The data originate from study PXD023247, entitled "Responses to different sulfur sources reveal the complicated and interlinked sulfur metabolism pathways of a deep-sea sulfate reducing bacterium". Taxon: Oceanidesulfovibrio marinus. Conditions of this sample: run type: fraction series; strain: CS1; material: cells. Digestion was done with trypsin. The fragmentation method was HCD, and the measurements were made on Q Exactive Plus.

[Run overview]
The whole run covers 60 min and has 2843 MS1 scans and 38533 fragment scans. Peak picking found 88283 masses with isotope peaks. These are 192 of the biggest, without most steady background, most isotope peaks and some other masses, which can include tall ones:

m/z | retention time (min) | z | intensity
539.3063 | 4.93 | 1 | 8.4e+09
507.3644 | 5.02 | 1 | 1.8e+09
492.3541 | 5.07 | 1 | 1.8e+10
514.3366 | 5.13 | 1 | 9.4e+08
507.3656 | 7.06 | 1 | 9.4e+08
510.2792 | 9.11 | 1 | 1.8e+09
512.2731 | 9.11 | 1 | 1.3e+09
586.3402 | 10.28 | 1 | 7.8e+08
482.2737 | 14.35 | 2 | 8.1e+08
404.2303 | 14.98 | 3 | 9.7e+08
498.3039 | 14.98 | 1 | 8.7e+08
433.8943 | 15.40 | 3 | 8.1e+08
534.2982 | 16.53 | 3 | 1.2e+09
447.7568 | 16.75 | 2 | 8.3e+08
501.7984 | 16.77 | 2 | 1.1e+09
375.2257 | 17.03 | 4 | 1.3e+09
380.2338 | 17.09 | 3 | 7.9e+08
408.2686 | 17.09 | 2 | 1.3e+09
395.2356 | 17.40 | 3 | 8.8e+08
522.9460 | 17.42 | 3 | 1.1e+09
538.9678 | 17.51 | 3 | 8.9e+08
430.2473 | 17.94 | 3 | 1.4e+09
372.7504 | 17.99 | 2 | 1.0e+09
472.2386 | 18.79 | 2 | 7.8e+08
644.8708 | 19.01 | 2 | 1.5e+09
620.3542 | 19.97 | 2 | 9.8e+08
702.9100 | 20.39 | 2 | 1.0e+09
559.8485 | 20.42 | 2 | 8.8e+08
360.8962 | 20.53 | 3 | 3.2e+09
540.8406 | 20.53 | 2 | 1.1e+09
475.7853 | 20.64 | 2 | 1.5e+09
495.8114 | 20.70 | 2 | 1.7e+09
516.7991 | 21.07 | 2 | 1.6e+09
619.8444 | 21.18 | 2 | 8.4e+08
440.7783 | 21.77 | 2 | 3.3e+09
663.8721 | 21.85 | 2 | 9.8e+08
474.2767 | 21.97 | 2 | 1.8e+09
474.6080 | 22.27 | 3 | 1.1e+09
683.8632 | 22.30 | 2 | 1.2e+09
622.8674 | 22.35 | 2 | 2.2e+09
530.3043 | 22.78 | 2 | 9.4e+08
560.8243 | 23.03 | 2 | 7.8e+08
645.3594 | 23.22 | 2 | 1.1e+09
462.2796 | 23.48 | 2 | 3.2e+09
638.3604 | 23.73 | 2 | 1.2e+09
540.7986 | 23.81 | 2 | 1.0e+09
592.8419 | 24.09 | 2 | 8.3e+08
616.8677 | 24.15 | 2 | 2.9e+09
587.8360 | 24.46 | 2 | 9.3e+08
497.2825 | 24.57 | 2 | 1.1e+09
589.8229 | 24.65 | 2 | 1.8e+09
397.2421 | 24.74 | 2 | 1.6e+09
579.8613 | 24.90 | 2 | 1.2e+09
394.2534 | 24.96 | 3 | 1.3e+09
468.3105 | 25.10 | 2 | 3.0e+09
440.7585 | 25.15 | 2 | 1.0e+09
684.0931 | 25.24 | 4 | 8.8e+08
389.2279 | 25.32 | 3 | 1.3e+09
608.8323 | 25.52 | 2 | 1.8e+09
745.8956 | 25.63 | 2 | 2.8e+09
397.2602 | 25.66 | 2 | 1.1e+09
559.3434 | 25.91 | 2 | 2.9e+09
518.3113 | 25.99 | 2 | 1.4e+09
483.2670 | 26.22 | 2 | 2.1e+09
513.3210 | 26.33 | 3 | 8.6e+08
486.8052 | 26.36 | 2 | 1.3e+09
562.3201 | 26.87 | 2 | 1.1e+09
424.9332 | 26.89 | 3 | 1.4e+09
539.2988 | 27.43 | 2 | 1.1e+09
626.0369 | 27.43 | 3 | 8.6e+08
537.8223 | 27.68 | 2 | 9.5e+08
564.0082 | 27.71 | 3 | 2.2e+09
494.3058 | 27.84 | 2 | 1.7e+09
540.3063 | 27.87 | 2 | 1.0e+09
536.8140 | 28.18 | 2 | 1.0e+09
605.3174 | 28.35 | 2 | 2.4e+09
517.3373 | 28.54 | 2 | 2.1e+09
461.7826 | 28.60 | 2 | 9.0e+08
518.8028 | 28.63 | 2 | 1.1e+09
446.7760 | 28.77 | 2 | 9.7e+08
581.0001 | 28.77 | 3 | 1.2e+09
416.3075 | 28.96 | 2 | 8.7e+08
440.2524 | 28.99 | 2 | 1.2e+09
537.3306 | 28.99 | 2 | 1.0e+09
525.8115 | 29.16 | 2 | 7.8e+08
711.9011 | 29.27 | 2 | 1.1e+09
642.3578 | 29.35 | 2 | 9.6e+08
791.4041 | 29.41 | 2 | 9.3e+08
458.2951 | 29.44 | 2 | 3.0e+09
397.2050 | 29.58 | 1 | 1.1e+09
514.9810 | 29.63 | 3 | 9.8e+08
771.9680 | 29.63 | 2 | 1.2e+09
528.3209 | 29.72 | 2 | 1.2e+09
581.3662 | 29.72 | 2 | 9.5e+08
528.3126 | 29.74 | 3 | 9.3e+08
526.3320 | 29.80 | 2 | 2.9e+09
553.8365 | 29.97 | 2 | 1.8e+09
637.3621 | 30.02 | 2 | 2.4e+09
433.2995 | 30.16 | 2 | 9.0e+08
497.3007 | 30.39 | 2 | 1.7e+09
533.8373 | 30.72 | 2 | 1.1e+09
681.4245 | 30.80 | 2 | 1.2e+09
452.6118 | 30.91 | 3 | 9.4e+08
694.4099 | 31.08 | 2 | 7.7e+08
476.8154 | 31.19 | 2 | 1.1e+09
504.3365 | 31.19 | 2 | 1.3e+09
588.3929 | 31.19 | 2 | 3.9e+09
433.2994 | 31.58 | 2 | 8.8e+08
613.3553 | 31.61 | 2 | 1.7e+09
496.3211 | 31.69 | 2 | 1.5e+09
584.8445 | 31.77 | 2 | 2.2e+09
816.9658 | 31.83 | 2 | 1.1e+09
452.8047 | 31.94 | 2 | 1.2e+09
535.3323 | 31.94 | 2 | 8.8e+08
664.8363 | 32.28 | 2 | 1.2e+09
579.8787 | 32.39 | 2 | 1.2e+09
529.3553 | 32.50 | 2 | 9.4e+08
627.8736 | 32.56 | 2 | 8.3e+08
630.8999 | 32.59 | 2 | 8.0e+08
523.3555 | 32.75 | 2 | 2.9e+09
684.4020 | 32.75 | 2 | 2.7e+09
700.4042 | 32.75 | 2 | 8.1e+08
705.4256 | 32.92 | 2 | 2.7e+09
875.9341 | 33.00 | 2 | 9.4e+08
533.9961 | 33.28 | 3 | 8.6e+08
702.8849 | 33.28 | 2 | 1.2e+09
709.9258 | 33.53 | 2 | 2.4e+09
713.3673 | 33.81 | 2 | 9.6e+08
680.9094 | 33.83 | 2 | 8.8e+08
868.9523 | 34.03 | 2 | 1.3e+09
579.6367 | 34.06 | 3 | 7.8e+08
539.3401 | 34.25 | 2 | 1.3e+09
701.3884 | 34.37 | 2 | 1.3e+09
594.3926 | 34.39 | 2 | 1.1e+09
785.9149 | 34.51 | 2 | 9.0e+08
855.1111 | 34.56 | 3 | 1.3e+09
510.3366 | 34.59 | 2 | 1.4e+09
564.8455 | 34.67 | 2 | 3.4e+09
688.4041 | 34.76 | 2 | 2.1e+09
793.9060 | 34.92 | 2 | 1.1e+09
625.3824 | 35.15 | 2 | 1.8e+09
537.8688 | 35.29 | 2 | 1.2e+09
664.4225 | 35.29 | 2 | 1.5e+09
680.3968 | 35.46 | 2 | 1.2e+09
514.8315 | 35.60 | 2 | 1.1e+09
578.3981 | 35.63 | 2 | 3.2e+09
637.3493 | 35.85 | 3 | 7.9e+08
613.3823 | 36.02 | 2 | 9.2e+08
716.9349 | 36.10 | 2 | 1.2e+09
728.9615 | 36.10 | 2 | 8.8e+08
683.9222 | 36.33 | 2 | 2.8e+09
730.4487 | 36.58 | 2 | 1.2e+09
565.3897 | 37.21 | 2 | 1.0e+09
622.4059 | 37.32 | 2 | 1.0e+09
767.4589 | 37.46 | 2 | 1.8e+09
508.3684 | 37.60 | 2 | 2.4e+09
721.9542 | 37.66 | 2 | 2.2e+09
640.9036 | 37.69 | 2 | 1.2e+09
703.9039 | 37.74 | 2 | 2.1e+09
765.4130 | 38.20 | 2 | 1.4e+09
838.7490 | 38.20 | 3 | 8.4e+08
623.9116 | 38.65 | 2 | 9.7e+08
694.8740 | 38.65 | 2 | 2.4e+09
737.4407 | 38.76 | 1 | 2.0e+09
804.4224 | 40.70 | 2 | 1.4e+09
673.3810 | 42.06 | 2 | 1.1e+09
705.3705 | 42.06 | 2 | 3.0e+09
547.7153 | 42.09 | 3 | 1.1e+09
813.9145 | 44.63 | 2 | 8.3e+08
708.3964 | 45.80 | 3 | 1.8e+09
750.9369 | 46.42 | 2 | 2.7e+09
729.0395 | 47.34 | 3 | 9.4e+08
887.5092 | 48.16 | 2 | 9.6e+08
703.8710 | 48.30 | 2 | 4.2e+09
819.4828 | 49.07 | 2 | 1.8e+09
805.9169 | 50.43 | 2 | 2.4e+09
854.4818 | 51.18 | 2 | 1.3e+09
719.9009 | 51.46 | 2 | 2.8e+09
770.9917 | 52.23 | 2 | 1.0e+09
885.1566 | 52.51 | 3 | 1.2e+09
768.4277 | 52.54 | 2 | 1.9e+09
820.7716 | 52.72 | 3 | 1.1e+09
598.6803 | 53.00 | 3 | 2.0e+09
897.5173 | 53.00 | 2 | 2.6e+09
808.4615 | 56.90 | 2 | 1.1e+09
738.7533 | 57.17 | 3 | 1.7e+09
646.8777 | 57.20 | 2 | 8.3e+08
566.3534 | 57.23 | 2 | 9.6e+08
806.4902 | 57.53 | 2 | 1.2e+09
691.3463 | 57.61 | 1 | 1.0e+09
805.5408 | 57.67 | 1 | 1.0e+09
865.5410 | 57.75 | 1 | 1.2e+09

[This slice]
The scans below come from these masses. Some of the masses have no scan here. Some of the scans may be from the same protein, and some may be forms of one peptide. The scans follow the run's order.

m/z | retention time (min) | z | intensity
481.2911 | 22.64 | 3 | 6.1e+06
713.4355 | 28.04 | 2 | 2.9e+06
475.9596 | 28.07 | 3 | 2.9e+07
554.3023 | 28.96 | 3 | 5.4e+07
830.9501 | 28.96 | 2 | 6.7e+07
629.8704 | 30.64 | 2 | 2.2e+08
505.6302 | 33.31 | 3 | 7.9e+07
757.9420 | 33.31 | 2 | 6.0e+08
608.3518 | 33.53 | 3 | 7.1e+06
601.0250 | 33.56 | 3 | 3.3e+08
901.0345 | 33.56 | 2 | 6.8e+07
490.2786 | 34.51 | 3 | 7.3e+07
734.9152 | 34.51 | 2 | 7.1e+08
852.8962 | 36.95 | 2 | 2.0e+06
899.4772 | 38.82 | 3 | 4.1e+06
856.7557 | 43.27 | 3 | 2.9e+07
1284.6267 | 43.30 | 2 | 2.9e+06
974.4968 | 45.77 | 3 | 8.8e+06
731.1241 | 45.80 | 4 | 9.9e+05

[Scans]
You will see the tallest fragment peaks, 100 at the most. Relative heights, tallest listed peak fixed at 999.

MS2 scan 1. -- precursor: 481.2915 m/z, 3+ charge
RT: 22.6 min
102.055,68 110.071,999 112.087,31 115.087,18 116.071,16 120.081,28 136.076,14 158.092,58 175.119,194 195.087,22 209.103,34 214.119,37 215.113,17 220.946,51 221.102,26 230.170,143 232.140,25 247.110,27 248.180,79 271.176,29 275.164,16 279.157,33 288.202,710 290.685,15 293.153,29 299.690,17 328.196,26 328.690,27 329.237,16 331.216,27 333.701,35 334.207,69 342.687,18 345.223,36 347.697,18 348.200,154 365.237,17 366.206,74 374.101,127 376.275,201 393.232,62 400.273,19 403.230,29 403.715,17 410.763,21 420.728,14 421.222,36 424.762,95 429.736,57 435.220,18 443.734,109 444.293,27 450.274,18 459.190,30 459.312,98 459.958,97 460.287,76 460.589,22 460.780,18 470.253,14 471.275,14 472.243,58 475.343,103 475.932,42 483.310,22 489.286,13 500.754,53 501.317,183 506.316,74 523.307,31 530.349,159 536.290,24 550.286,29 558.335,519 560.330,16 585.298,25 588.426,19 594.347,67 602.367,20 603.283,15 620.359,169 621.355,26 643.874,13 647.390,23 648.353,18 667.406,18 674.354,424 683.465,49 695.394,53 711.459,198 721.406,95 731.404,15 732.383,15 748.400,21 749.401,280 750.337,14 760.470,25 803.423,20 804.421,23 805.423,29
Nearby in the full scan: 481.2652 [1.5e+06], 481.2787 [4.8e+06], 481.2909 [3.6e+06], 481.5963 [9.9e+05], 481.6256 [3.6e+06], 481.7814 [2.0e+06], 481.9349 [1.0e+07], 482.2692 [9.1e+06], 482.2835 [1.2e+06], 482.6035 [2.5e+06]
Assignment: (+229.16)-GITPLHAM(+15.99)K(+229.16)
Reliability: 99%
Close rivals: none
Marked peaks: 110.071 is imm. H | 230.170 is intact tag | 334.207 is y4-CH4SO 2+ | 348.200 is y7 3+ | 366.206 is y4 2+ | 376.275 is y1 | 400.273 is b2 | 424.762 is b6 2+ | 459.312 is y2-CH4SO | 459.958 is parent-CH4SO 3+ | 471.275 is y6 2+ | 483.310 is b3-H2O | 501.317 is b3 | 523.307 is y2 | 530.349 is y3-CH4SO | 594.347 is y3 | 667.406 is y4-CH4SO | 683.465 is a5 | 711.459 is b5 | 731.404 is y4

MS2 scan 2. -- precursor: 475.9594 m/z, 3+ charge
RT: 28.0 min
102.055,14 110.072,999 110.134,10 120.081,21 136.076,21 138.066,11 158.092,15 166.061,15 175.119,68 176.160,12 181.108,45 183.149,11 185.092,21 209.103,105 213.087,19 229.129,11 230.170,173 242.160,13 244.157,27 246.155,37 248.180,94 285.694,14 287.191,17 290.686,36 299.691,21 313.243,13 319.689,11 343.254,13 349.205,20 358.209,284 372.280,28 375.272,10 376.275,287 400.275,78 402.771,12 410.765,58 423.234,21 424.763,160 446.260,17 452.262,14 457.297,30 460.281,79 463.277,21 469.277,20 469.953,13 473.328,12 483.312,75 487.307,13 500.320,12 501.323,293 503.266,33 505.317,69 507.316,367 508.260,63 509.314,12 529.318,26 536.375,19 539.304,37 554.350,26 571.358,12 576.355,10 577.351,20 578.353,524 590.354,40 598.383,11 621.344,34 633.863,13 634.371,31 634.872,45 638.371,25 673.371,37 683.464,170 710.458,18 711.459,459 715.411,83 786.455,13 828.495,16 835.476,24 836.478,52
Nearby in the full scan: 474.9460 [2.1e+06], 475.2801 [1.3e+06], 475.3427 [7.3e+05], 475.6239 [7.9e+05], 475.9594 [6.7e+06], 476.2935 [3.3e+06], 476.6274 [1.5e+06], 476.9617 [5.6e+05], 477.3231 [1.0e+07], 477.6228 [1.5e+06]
Against scan 1, the neutral mass is about 16.00 Da lighter. The peaks in common include scan 1's b2, b3, b5, b6 2+ and y1. Shifted by that mass, divided by the ion's charge: that scan's y2 to 507.316, y3 to 578.353, y4 to 715.411, y4 2+ to 358.209, y6 2+ to 463.277.
Assignment: (+229.16)-GITPLHAMK(+229.16)
Reliability: 99%
Close rivals: none
Marked peaks: 110.072 is imm. H | 181.108 is internal-HA-CO | 209.103 is internal-HA | 230.170 is intact tag | 287.191 is b1 | 358.209 is y4 2+ | 372.280 is a2 | 376.275 is y1 | 400.275 is b2 | 424.763 is b6 2+ | 460.281 is b7 2+ | 463.277 is y6 2+ | 469.953 is parent-H2O 3+ | 473.328 is a3 | 483.312 is b3-H2O | 501.323 is b3 | 507.316 is y2 | 578.353 is y3 | 683.464 is a5 | 711.459 is b5 | 715.411 is y4 | 828.495 is y5

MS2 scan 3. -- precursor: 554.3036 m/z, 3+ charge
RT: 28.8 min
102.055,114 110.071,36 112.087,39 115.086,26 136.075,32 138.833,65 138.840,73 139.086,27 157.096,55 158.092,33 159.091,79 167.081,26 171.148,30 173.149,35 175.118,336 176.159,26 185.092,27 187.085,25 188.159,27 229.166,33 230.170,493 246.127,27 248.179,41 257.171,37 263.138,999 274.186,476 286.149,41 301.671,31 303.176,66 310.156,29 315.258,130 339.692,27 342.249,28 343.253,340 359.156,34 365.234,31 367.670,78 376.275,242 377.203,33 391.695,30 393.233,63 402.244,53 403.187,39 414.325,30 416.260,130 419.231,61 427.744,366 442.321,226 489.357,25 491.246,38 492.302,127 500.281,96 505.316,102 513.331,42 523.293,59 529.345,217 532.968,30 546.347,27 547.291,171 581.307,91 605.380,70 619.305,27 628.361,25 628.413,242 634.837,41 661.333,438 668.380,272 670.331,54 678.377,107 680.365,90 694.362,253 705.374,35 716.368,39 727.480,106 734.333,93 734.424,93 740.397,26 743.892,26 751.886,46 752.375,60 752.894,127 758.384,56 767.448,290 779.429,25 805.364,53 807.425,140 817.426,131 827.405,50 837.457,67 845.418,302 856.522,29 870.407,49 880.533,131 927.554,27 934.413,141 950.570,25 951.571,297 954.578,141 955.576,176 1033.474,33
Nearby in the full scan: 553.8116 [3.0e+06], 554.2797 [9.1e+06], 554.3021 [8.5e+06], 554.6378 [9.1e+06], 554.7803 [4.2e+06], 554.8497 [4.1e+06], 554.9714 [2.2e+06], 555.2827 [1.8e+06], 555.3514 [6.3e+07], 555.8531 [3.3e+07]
Assignment: (+229.16)-M(+15.99)NQDAEVVLIQR
Reliability: 99%
Close rivals: none
Marked peaks: 102.055 is imm. E | 112.087 is imm. R-NH3 | 158.092 is y1-NH3 | 175.118 is y1 | 230.170 is intact tag | 286.149 is y2-NH3 | 303.176 is y2 | 377.203 is b1 | 416.260 is y3 | 491.246 is b2 | 529.345 is y4 | 532.968 is parent-CH4SO 3+ | 619.305 is b3 | 628.413 is y5 | 670.331 is b4-CH4SO | 727.480 is y6 | 734.333 is b4 | 805.364 is b5 | 856.522 is y7 | 870.407 is b6-CH4SO | 927.554 is y8 | 934.413 is b6 | 1033.474 is b7

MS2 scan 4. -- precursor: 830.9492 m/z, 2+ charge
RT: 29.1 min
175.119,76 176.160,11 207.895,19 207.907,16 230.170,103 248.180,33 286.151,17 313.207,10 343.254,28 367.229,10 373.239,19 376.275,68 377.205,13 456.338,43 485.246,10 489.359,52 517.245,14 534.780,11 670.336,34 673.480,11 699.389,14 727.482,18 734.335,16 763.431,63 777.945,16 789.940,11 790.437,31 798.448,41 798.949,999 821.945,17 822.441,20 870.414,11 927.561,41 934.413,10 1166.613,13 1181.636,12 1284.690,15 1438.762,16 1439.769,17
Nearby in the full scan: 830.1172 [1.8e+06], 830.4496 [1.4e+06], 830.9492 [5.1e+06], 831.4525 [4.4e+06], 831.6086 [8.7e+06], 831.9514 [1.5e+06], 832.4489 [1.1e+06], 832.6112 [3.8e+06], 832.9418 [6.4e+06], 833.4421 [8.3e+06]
The same neutral mass as scan 3, at another charge and at about the same time. Recurring here: scan 3's b1, b4, b6, y1, y6 and y8.
Assignment: (+229.16)-M(+15.99)NQDAEVVLIQR
Reliability: 90%
Close rivals: none
Marked peaks: 175.119 is y1 | 230.170 is intact tag | 286.151 is y2-NH3 | 377.205 is b1 | 670.336 is b4-CH4SO | 727.482 is y6 | 734.335 is b4 | 798.949 is parent-CH4SO 2+ | 821.945 is parent-H2O 2+ | 822.441 is parent-NH3 2+ | 870.414 is b6-CH4SO | 927.561 is y8 | 934.413 is b6 | 1181.636 is b9-CH4SO | 1284.690 is y11

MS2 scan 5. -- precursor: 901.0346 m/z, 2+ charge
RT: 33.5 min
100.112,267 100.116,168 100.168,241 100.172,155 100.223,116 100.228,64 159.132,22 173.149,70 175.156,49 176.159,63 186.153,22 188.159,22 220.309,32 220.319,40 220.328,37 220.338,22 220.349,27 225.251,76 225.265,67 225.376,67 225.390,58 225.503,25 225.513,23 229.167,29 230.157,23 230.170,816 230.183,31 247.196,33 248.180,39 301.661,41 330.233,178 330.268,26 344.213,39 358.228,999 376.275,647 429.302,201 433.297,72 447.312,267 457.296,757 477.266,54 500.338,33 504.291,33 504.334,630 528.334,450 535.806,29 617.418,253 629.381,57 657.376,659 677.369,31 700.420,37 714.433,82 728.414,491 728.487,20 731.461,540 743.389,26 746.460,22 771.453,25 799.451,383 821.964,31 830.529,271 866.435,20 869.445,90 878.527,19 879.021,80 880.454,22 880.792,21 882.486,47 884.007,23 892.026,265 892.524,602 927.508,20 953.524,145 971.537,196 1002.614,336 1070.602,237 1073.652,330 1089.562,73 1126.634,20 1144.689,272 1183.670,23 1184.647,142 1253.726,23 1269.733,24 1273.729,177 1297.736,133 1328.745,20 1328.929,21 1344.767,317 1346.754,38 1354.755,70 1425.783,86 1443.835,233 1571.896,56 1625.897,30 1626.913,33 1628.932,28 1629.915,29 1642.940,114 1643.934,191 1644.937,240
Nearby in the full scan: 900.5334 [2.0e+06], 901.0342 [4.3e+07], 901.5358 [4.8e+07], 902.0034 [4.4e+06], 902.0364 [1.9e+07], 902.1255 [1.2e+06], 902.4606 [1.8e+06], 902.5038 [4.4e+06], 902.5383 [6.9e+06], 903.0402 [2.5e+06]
Assignment: (+229.16)-QVAEAATAVNLGAK(+229.16)
Reliability: 99%
Close rivals: none
Marked peaks: 230.170 is intact tag | 330.233 is a1 | 358.228 is b1 | 376.275 is y1 | 429.302 is a2 | 447.312 is y2 | 457.296 is b2 | 500.338 is a3 | 504.334 is y3 | 528.334 is b3 | 617.418 is y4 | 629.381 is a4 | 657.376 is b4 | 700.420 is a5 | 714.433 is y5-NH3 | 728.414 is b5 | 731.461 is y5 | 771.453 is a6 | 799.451 is b6 | 830.529 is y6 | 882.486 is b7-H2O | 892.026 is parent-H2O 2+ | 892.524 is parent-NH3 2+ | 953.524 is b8-H2O | 971.537 is b8 | 1002.614 is y8 | 1070.602 is b9 | 1073.652 is y9 | 1144.689 is y10 | 1184.647 is b10 | 1269.733 is a11 | 1273.729 is y11 | 1297.736 is b11 | 1344.767 is y12 | 1354.755 is b12 | 1425.783 is b13 | 1443.835 is y13

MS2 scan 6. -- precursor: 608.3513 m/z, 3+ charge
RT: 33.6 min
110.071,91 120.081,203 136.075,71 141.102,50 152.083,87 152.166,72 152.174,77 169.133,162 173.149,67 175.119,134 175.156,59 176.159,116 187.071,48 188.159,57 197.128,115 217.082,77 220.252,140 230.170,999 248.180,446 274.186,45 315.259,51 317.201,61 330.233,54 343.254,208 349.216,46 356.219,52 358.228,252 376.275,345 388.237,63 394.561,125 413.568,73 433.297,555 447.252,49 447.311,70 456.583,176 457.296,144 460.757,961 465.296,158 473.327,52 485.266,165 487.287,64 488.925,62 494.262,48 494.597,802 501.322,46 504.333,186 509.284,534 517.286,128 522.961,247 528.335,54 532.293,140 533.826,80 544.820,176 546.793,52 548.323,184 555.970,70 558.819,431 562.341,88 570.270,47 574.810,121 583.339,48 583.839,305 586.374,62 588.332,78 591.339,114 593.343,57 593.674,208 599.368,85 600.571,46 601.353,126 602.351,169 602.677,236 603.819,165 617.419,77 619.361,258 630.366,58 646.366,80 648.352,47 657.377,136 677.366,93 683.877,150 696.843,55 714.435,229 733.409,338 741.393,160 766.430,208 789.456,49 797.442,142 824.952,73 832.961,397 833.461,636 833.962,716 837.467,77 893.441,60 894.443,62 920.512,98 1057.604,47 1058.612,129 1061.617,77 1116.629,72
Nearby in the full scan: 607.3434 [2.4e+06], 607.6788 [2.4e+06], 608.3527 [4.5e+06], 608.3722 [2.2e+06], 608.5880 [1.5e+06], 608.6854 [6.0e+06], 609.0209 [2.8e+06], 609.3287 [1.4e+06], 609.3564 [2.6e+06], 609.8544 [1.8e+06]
Assignment: not identified

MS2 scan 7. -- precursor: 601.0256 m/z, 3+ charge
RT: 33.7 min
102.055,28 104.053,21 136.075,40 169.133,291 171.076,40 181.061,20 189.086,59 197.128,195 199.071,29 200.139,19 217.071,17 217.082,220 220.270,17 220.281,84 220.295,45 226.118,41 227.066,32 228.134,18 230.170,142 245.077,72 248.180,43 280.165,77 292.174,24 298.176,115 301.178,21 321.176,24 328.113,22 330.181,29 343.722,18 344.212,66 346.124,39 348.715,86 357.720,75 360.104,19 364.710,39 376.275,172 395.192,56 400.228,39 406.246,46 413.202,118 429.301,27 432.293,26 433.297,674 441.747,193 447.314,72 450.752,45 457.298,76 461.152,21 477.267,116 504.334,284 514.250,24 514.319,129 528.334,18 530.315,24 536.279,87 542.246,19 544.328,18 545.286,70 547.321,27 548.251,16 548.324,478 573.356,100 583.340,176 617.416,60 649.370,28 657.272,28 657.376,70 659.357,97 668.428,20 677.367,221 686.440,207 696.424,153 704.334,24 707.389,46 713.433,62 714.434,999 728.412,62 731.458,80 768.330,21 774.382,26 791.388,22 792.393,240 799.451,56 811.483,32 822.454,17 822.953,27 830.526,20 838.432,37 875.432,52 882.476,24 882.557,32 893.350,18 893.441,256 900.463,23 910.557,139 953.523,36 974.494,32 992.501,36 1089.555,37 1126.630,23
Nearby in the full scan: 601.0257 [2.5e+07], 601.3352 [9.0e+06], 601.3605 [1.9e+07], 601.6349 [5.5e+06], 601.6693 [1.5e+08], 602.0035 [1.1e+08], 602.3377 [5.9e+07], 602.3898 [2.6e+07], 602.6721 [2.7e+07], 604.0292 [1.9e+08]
The same neutral mass as scan 5, in a different charge state and at about the same time. The peaks in common include scan 5's b5, b6, y1, y2, y3, y4, y5 and y6.
Assignment: (+229.16)-QVAEAATAVNLGAK(+229.16)
Reliability: 99%
Close rivals: none
Marked peaks: 102.055 is imm. E | 230.170 is intact tag | 357.720 is y5-NH3 2+ | 376.275 is y1 | 429.301 is a2 | 447.314 is y2 | 457.298 is b2 | 504.334 is y3 | 528.334 is b3 | 617.416 is y4 | 657.376 is b4 | 714.434 is y5-NH3 | 728.412 is b5 | 731.458 is y5 | 799.451 is b6 | 830.526 is y6 | 882.476 is b7-H2O | 953.523 is b8-H2O
Apparently also in the isolation window: (+229.16)-NIGSLPVTDEDGK(+229.16) (3+), giving 433.297 is y2 | 514.319 is b3 | 548.324 is y3 | 677.367 is y4 | 792.393 is y5 | 811.483 is b6 | 893.441 is y6 | 910.557 is b7 | 1089.555 is y8 | 1126.630 is b9

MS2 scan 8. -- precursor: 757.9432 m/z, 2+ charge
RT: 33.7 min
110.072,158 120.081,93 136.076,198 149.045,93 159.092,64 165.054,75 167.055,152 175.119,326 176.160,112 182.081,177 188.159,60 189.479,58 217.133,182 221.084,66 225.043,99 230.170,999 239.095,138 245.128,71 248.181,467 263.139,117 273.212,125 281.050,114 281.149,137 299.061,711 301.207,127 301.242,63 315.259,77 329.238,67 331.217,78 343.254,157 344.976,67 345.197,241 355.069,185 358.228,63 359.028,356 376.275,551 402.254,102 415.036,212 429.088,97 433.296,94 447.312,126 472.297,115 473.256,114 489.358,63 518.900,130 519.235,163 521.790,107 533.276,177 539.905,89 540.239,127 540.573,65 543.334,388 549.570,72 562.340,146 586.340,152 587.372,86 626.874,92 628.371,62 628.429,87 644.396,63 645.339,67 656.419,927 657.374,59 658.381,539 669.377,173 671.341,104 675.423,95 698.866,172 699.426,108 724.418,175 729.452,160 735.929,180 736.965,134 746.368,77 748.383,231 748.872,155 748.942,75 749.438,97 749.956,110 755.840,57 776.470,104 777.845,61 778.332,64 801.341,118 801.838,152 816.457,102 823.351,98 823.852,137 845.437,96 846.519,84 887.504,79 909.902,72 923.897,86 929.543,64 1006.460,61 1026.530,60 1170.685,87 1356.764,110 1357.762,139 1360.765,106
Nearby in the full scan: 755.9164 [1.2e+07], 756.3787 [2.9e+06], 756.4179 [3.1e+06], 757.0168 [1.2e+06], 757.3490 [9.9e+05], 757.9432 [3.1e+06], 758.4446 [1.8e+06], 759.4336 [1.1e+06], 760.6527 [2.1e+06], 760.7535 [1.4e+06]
Assignment: (+229.16)-DQLLSTPTGVVR
Reliability: 90%
Close rivals: none
Marked peaks: 175.119 is y1 | 230.170 is intact tag | 345.197 is b1 | 473.256 is b2 | 586.340 is b3 | 699.426 is b4 | 748.942 is parent-H2O 2+ | 749.438 is parent-H2O 2+ isotope | 816.457 is y8 | 887.504 is b6 | 929.543 is y9 | 1170.685 is y11

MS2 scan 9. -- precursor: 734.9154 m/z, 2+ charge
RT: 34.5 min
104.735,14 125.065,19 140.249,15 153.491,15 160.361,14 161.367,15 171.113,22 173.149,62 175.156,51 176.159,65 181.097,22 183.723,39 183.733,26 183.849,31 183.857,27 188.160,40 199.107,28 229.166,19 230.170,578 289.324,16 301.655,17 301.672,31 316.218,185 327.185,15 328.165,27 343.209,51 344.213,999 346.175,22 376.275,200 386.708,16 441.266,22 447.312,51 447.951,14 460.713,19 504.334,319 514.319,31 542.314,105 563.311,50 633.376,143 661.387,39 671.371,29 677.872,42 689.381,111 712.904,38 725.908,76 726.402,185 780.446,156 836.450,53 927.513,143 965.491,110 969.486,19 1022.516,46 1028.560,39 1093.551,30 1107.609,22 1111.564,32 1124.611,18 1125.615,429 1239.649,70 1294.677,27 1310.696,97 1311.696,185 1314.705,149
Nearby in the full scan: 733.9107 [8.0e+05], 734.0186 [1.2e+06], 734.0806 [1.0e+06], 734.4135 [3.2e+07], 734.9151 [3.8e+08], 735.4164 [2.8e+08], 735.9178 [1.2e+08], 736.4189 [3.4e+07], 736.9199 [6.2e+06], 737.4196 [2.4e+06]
Assignment: (+229.16)-NPTFFEGAK(+229.16)
Reliability: 99%
Close rivals: none
Marked peaks: 171.113 is internal-PT-CO | 181.097 is internal-PT-H2O | 199.107 is internal-PT | 230.170 is intact tag | 316.218 is a1 | 328.165 is internal-PTF-H2O | 344.213 is b1 | 346.175 is internal-PTF | 376.275 is y1 | 441.266 is b2 | 447.312 is y2 | 504.334 is y3 | 514.319 is a3 | 542.314 is b3 | 563.311 is y8 2+ | 633.376 is y4 | 661.387 is a4 | 671.371 is b4-H2O | 689.381 is b4 | 725.908 is parent-H2O 2+ | 726.402 is parent-NH3 2+ | 780.446 is y5 | 836.450 is b5 | 927.513 is y6 | 965.491 is b6 | 1022.516 is b7 | 1028.560 is y7 | 1093.551 is b8 | 1107.609 is y8-H2O | 1125.615 is y8

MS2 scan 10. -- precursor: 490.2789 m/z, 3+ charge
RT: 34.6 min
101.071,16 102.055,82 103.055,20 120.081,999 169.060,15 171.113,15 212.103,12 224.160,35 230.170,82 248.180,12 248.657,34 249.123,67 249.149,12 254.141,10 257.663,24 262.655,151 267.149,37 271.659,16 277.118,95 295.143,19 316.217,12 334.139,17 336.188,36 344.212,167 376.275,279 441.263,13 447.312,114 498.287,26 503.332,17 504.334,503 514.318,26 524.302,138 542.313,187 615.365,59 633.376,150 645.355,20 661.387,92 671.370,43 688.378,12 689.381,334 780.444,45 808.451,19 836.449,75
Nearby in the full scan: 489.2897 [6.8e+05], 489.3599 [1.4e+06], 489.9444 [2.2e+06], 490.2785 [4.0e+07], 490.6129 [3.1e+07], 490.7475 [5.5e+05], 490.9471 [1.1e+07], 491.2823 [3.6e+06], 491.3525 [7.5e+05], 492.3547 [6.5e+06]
Same neutral mass as scan 9, at another charge and at about the same time. Shared peaks include scan 9's b3, b4, b5, y1, y2, y3, y4 and y5.
Assignment: (+229.16)-NPTFFEGAK(+229.16)
Reliability: 99%
Close rivals: none
Marked peaks: 102.055 is imm. E | 120.081 is imm. F | 224.160 is y2 2+ | 230.170 is intact tag | 249.123 is internal-TF | 267.149 is internal-FF-CO | 277.118 is internal-FE | 295.143 is internal-FF | 316.217 is a1 | 334.139 is internal-FEG | 344.212 is b1 | 376.275 is y1 | 441.263 is b2 | 447.312 is y2 | 504.334 is y3 | 514.318 is a3 | 524.302 is b3-H2O | 542.313 is b3 | 615.365 is y4-H2O | 633.376 is y4 | 661.387 is a4 | 671.370 is b4-H2O | 689.381 is b4 | 780.444 is y5 | 808.451 is a5 | 836.449 is b5

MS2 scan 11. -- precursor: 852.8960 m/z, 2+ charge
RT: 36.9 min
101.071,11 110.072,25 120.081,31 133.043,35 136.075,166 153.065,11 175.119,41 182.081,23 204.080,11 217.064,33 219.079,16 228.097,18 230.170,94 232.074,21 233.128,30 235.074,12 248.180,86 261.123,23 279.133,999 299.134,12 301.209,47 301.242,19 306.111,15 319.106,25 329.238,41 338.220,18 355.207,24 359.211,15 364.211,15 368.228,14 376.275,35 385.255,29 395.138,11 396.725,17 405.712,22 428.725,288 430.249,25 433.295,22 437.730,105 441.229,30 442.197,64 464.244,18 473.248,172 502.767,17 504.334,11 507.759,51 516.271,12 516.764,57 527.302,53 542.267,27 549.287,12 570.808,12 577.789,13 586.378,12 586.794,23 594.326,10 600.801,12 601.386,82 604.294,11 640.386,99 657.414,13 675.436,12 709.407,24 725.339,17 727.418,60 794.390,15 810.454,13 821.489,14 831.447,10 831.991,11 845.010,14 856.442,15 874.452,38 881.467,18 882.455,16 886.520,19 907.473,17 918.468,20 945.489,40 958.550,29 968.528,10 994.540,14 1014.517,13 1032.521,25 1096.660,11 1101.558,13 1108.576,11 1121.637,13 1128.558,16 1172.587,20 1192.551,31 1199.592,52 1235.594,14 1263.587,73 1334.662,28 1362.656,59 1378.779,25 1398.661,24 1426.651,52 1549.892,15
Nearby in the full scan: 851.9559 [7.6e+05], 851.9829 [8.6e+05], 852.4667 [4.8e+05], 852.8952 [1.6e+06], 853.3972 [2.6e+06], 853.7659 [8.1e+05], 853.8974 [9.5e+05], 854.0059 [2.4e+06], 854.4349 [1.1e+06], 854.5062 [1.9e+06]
Assignment: (+229.16)-APELSM(+15.99)ASC(+57.02)AYPY
Reliability: 99%
Close rivals: none
Marked peaks: 133.043 is imm. C(cam) | 136.075 is imm. Y | 182.081 is y1 | 204.080 is internal-C(+57.02)A-CO | 217.064 is internal-SM(+15.99)-H2O | 219.079 is internal-M(+15.99)A | 230.170 is intact tag | 232.074 is internal-C(+57.02)A | 235.074 is internal-SM(+15.99) | 261.123 is y2-H2O | 279.133 is y2 | 301.209 is b1 | 306.111 is internal-SM(+15.99)A | 319.106 is internal-ASC(+57.02) | 395.138 is internal-C(+57.02)AY | 442.197 is y3 | 527.302 is b3 | 640.386 is b4 | 709.407 is b5-H2O | 727.418 is b5 | 810.454 is b6-CH4SO | 856.442 is b6-H2O | 874.452 is b6 | 945.489 is b7 | 968.528 is b8-CH4SO | 1014.517 is b8-H2O | 1032.521 is b8 | 1128.558 is b9-CH4SO | 1192.551 is b9 | 1199.592 is b10-CH4SO | 1235.594 is a10 | 1263.587 is b10 | 1362.656 is b11-CH4SO | 1398.661 is a11 | 1426.651 is b11

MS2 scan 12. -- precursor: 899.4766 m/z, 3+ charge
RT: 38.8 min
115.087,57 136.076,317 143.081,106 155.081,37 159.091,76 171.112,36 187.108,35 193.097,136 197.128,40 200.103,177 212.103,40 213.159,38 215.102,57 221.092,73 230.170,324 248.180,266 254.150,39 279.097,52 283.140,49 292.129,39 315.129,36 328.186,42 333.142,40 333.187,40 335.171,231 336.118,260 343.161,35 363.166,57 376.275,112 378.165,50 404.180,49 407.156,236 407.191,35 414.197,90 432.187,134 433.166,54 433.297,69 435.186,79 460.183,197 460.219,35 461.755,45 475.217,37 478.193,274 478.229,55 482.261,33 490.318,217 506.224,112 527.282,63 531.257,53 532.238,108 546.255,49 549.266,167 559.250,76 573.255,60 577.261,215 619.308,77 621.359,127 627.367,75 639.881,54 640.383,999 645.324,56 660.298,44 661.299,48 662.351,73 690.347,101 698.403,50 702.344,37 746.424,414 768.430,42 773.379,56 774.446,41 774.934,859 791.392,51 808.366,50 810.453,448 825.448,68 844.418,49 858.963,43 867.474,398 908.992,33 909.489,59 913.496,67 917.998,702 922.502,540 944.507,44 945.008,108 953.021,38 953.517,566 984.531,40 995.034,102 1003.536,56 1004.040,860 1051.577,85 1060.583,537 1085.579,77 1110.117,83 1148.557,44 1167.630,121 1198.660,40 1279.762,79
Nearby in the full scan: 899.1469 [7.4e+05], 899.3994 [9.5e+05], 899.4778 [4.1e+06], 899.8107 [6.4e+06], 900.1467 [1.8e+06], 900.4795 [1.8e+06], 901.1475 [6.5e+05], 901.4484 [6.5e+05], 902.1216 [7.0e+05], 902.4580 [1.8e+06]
Assignment: AAGYDVLTATNAGPDK(+229.16)PGFMGGK(+229.16)
Reliability: 99%
Close rivals: none
Marked peaks: 115.087 is a2 | 136.076 is imm. Y | 143.081 is b2 | 155.081 is internal-GP | 187.108 is internal-DV-CO | 193.097 is internal-GY-CO | 200.103 is b3 | 213.159 is internal-VL | 215.102 is internal-DV | 221.092 is internal-GY | 230.170 is intact tag | 279.097 is internal-YD | 292.129 is internal-AGY | 328.186 is internal-DVL | 335.171 is a4 | 336.118 is internal-GYD | 363.166 is b4 | 376.275 is y1 | 378.165 is internal-YDV | 407.156 is internal-AGYD | 433.297 is y2 | 435.186 is internal-GYDV | 460.183 is b5-H2O | 461.755 is y7 2+ | 478.193 is b5 | 490.318 is y3 | 549.266 is a6 | 559.250 is b6-H2O | 577.261 is b6 | 621.359 is y4 | 627.367 is internal-GPDK(+229.16) | 640.383 is y8 2+ | 662.351 is a7 | 690.347 is b7 | 746.424 is y10 2+ | 768.430 is y5 | 773.379 is b8-H2O | 774.934 is y11 2+ | 791.392 is b8 | 810.453 is y12 2+ | 825.448 is y6 | 844.418 is b9-H2O | 858.963 is y13-NH3 2+ | 867.474 is y13 2+ | 908.992 is y14-H2O 2+ | 909.489 is y14-NH3 2+ | 917.998 is y14 2+ | 922.502 is y7 | 944.507 is y15-H2O 2+ | 945.008 is y15-NH3 2+ | 953.517 is y15 2+ | 995.034 is y16-H2O 2+ | 1004.040 is y16 2+ | 1051.577 is y17-H2O 2+ | 1060.583 is y17 2+ | 1110.117 is y18 2+ | 1148.557 is b12 | 1167.630 is y19 2+ | 1279.762 is y8

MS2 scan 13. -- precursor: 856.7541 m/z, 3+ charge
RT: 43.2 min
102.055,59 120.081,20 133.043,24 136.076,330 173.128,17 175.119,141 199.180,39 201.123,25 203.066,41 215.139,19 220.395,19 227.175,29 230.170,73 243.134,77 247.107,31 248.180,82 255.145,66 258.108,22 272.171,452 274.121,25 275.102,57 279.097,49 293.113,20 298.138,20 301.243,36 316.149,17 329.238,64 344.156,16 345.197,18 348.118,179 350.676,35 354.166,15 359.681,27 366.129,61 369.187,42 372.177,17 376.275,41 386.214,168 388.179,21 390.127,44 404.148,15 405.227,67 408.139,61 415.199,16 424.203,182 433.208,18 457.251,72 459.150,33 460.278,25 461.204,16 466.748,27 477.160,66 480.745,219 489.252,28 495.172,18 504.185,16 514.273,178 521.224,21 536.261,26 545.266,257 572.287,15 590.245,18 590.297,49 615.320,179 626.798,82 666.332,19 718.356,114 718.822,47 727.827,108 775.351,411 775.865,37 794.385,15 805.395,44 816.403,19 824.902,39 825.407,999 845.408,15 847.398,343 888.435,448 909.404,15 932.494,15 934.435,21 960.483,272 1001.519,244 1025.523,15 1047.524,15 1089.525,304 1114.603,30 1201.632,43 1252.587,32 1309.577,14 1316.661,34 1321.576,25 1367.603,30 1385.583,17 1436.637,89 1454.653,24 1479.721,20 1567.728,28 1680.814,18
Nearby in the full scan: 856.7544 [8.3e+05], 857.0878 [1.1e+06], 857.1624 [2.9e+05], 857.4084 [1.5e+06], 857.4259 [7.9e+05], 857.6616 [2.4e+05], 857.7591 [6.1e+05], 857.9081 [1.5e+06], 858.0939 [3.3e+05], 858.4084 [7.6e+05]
Assignment: (+229.16)-DGSTQEIEYDSLILC(+57.02)TGANPR
Reliability: 99%
Close rivals: none
Marked peaks: 102.055 is imm. E | 133.043 is imm. C(cam) | 136.076 is imm. Y | 173.128 is internal-SL-CO | 175.119 is y1 | 199.180 is internal-LI-CO | 201.123 is internal-SL | 203.066 is internal-DS | 215.139 is internal-EI-CO | 227.175 is internal-LI | 230.170 is intact tag | 243.134 is internal-EI | 255.145 is y2-NH3 | 258.108 is internal-QE | 272.171 is y2 | 274.121 is internal-LC(+57.02) | 275.102 is internal-EY-H2O | 279.097 is internal-YD | 293.113 is internal-EY | 298.138 is internal-DSL-H2O | 316.149 is internal-DSL | 344.156 is internal-TGAN | 345.197 is b1 | 348.118 is internal-YDS-H2O | 354.166 is internal-EIE-H2O | 366.129 is internal-YDS | 369.187 is y3-NH3 | 372.177 is internal-EIE | 386.214 is y3 | 388.179 is y7 2+ | 390.127 is internal-EYD-H2O | 408.139 is internal-EYD | 457.251 is y4 | 489.252 is b3 | 495.172 is internal-EYDS | 514.273 is y5 | 521.224 is internal-IEYD | 572.287 is b4-H2O | 590.297 is b4 | 615.320 is y6 | 718.356 is b5 | 775.351 is y7 | 847.398 is b6 | 888.435 is y8 | 960.483 is b7 | 1001.519 is y9 | 1089.525 is b8 | 1114.603 is y10 | 1201.632 is y11 | 1252.587 is b9 | 1316.661 is y12 | 1367.603 is b10 | 1436.637 is b11-H2O | 1454.653 is b11 | 1479.721 is y13 | 1567.728 is b12 | 1680.814 is b13
Apparently also in the isolation window: (+229.16)-VMTEDEIM(+15.99)DMVR (2+), giving 405.227 is y3 | 460.278 is b2 | 805.395 is b5 | 934.435 is b6 | 1047.524 is b7 | 1309.577 is b9

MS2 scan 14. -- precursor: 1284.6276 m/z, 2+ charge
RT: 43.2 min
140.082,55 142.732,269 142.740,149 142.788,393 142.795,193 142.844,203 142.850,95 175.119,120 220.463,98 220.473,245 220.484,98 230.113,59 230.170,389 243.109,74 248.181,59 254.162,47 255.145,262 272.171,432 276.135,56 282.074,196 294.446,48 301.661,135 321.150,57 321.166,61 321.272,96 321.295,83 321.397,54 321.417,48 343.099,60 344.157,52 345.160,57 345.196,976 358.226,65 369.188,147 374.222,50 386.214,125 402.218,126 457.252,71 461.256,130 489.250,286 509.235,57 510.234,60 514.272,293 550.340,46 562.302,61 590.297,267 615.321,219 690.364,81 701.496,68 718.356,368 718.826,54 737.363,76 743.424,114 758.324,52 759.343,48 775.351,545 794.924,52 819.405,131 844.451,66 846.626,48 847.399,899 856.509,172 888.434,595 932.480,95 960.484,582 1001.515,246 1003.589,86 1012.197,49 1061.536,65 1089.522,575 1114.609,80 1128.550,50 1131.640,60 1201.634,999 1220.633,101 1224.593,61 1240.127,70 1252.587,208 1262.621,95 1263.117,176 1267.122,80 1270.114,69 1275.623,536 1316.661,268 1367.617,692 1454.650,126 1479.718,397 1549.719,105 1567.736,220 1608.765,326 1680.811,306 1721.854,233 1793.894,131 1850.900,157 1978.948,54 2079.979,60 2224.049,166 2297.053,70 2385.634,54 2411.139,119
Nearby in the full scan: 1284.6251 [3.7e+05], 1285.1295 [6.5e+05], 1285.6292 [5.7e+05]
The same neutral mass as scan 13, in a different charge state and at about the same time. Shared peaks include that scan's y6, y7, y8, y9, y10, y11, y12 and y13.
Assignment: (+229.16)-DGSTQEIEYDSLILC(+57.02)TGANPR
Reliability: 99%
Close rivals: none
Marked peaks: 175.119 is y1 | 230.113 is internal-TQ | 230.170 is intact tag | 243.109 is internal-GAN | 254.162 is y2-H2O | 255.145 is y2-NH3 | 272.171 is y2 | 344.157 is internal-TGAN | 345.196 is b1 | 369.188 is y3-NH3 | 374.222 is a2 | 386.214 is y3 | 402.218 is b2 | 457.252 is y4 | 461.256 is a3 | 489.250 is b3 | 514.272 is y5 | 562.302 is a4 | 590.297 is b4 | 615.321 is y6 | 690.364 is a5 | 718.356 is b5 | 758.324 is y7-NH3 | 775.351 is y7 | 819.405 is a6 | 847.399 is b6 | 888.434 is y8 | 960.484 is b7 | 1001.515 is y9 | 1061.536 is a8 | 1089.522 is b8 | 1114.609 is y10 | 1201.634 is y11 | 1224.593 is a9 | 1252.587 is b9 | 1275.623 is parent-H2O 2+ | 1316.661 is y12 | 1367.617 is b10 | 1454.650 is b11 | 1479.718 is y13 | 1549.719 is b12-H2O | 1567.736 is b12 | 1608.765 is y14 | 1680.811 is b13 | 1721.854 is y15 | 1793.894 is b14 | 1850.900 is y16 | 1978.948 is y17 | 2079.979 is y18 | 2224.049 is y20 | 2297.053 is b19

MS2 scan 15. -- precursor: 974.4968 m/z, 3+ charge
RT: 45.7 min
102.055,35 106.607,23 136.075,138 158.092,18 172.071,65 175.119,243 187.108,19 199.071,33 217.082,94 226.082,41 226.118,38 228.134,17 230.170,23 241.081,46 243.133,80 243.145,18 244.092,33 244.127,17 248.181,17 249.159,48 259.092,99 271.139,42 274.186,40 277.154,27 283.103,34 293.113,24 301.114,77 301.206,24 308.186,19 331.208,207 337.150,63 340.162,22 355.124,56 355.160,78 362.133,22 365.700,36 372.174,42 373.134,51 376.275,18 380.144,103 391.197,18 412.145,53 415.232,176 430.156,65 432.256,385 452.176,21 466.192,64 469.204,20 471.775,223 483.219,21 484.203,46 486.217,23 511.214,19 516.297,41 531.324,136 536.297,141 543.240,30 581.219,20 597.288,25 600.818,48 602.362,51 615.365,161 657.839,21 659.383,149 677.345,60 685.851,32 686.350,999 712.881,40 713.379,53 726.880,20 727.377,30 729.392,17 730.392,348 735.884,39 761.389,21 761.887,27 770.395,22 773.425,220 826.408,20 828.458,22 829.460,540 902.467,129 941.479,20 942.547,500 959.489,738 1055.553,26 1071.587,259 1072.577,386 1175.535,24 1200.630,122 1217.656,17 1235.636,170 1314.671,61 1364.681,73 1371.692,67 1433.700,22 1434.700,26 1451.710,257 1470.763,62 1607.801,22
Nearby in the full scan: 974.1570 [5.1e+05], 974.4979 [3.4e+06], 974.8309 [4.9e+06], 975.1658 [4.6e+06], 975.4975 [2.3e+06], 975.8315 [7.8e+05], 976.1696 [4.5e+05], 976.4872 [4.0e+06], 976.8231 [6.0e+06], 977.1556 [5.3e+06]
Assignment: (+229.16)-ANTVDVIEENGVSEYLGENGAVTGVR
Reliability: 99%
Close rivals: none
Marked peaks: 102.055 is imm. E | 136.075 is imm. Y | 158.092 is y1-NH3 | 172.071 is internal-NG | 175.119 is y1 | 187.108 is internal-VS | 199.071 is internal-SE-H2O | 217.082 is internal-SE | 226.082 is internal-EN-H2O | 226.118 is internal-GVS-H2O | 228.134 is internal-GAV | 230.170 is intact tag | 241.081 is internal-EE-H2O | 243.133 is internal-IE | 244.092 is internal-EN | 244.127 is internal-GVS | 249.159 is internal-YL-CO | 259.092 is internal-EE | 271.139 is internal-NGV | 274.186 is y2 | 277.154 is internal-YL | 283.103 is internal-ENG-H2O | 293.113 is internal-EY | 301.114 is internal-ENG | 301.206 is b1 | 331.208 is y3 | 355.124 is internal-EEN-H2O | 362.133 is internal-SEY-H2O | 372.174 is internal-IEE | 373.134 is internal-EEN | 380.144 is internal-SEY | 415.232 is y4-NH3 | 430.156 is internal-EENG | 432.256 is y4 | 486.217 is internal-IEEN | 516.297 is b3 | 531.324 is y5 | 602.362 is y6 | 615.365 is b4 | 659.383 is y7 | 730.392 is b5 | 773.425 is y8 | 829.460 is b6 | 902.467 is y9 | 941.479 is y10-H2O | 942.547 is b7 | 959.489 is y10 | 1055.553 is y11-NH3 | 1071.587 is b8 | 1072.577 is y11 | 1200.630 is b9 | 1235.636 is y12 | 1314.671 is b10 | 1364.681 is y13 | 1371.692 is b11 | 1433.700 is y14-H2O | 1434.700 is y14-H2O isotope | 1451.710 is y14 | 1470.763 is b12 | 1607.801 is y16

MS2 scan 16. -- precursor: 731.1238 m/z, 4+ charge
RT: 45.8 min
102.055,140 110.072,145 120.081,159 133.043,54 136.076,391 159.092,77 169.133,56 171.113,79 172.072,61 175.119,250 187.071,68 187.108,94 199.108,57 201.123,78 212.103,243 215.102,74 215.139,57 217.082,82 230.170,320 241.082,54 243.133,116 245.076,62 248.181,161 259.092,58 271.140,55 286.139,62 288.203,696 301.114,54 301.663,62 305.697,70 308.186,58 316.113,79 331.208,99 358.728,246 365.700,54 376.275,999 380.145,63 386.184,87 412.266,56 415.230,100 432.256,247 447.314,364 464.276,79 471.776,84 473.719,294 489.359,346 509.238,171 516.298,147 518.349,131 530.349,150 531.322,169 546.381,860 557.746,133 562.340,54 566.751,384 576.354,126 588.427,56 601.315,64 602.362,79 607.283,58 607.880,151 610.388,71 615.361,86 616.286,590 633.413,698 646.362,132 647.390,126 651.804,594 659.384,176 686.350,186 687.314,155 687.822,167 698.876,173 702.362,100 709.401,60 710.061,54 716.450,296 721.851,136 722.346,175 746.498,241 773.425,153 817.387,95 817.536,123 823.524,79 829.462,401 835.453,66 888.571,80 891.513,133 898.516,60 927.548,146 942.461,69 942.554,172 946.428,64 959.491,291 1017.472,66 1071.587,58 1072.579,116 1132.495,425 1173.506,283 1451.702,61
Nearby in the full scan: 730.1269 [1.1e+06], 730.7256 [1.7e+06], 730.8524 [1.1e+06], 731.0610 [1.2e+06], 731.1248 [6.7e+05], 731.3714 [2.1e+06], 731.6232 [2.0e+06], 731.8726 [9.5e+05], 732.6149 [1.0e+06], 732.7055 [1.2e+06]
The same neutral mass as scan 15, in a different charge state and at about the same time. Recurring here: that scan's y4, y5, y6, y7, y8, y10, y11 and y14.
Assignment: (+229.16)-ANTVDVIEENGVSEYLGENGAVTGVR
Reliability: 99%
Close rivals: none
Marked peaks: 102.055 is imm. E | 136.076 is imm. Y | 175.119 is y1 | 230.170 is intact tag | 331.208 is y3 | 415.230 is y4-NH3 | 432.256 is y4 | 516.298 is b3 | 531.322 is y5 | 602.362 is y6 | 615.361 is b4 | 659.384 is y7 | 773.425 is y8 | 829.462 is b6 | 942.461 is y10-NH3 | 942.554 is b7 | 959.491 is y10 | 1071.587 is b8 | 1072.579 is y11 | 1451.702 is y14

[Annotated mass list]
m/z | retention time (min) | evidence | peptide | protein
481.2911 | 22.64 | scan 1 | (+229.16)-GITPLHAM(+15.99)K(+229.16) | Pyridine nucleotide-disulfide oxidoreductase (A0ABX6NCM5)
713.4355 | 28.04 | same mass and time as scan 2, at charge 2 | (+229.16)-GITPLHAMK(+229.16) | Pyridine nucleotide-disulfide oxidoreductase (A0ABX6NCM5)
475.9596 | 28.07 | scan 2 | (+229.16)-GITPLHAMK(+229.16) | Pyridine nucleotide-disulfide oxidoreductase (A0ABX6NCM5)
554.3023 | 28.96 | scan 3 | (+229.16)-M(+15.99)NQDAEVVLIQR | Pyridine nucleotide-disulfide oxidoreductase (A0ABX6NCM5)
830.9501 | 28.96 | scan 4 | (+229.16)-M(+15.99)NQDAEVVLIQR | Pyridine nucleotide-disulfide oxidoreductase (A0ABX6NCM5)
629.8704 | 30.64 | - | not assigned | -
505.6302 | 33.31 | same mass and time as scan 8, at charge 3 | (+229.16)-DQLLSTPTGVVR | Pyridine nucleotide-disulfide oxidoreductase (A0ABX6NCM5)
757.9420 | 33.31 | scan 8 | (+229.16)-DQLLSTPTGVVR | Pyridine nucleotide-disulfide oxidoreductase (A0ABX6NCM5)
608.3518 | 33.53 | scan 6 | not assigned | -
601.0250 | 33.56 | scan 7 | (+229.16)-QVAEAATAVNLGAK(+229.16) | Pyridine nucleotide-disulfide oxidoreductase (A0ABX6NCM5)
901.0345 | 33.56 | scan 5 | (+229.16)-QVAEAATAVNLGAK(+229.16) | Pyridine nucleotide-disulfide oxidoreductase (A0ABX6NCM5)
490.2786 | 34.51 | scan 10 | (+229.16)-NPTFFEGAK(+229.16) | Pyridine nucleotide-disulfide oxidoreductase (A0ABX6NCM5)
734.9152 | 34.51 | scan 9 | (+229.16)-NPTFFEGAK(+229.16) | Pyridine nucleotide-disulfide oxidoreductase (A0ABX6NCM5)
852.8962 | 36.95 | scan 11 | (+229.16)-APELSM(+15.99)ASC(+57.02)AYPY | Pyridine nucleotide-disulfide oxidoreductase (A0ABX6NCM5)
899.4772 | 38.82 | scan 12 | AAGYDVLTATNAGPDK(+229.16)PGFMGGK(+229.16) | Pyridine nucleotide-disulfide oxidoreductase (A0ABX6NCM5)
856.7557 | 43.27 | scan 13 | (+229.16)-DGSTQEIEYDSLILC(+57.02)TGANPR | Pyridine nucleotide-disulfide oxidoreductase (A0ABX6NCM5)
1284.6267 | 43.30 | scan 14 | (+229.16)-DGSTQEIEYDSLILC(+57.02)TGANPR | Pyridine nucleotide-disulfide oxidoreductase (A0ABX6NCM5)
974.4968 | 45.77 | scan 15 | (+229.16)-ANTVDVIEENGVSEYLGENGAVTGVR | Pyridine nucleotide-disulfide oxidoreductase (A0ABX6NCM5)
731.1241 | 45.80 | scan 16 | (+229.16)-ANTVDVIEENGVSEYLGENGAVTGVR | Pyridine nucleotide-disulfide oxidoreductase (A0ABX6NCM5)

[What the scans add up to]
- Scans 1, 2, 3, 4, 5, 7, 8, 9, 10, 11, 12, 13, 14, 15 and 16: 9 peptides of Pyridine nucleotide-disulfide oxidoreductase (E8L03_03750, A0ABX6NCM5). These scans cover residues 25-49, 59-79, 106-126, 137-145, 212-237, 361-383 and 412-425 of its 564 residues.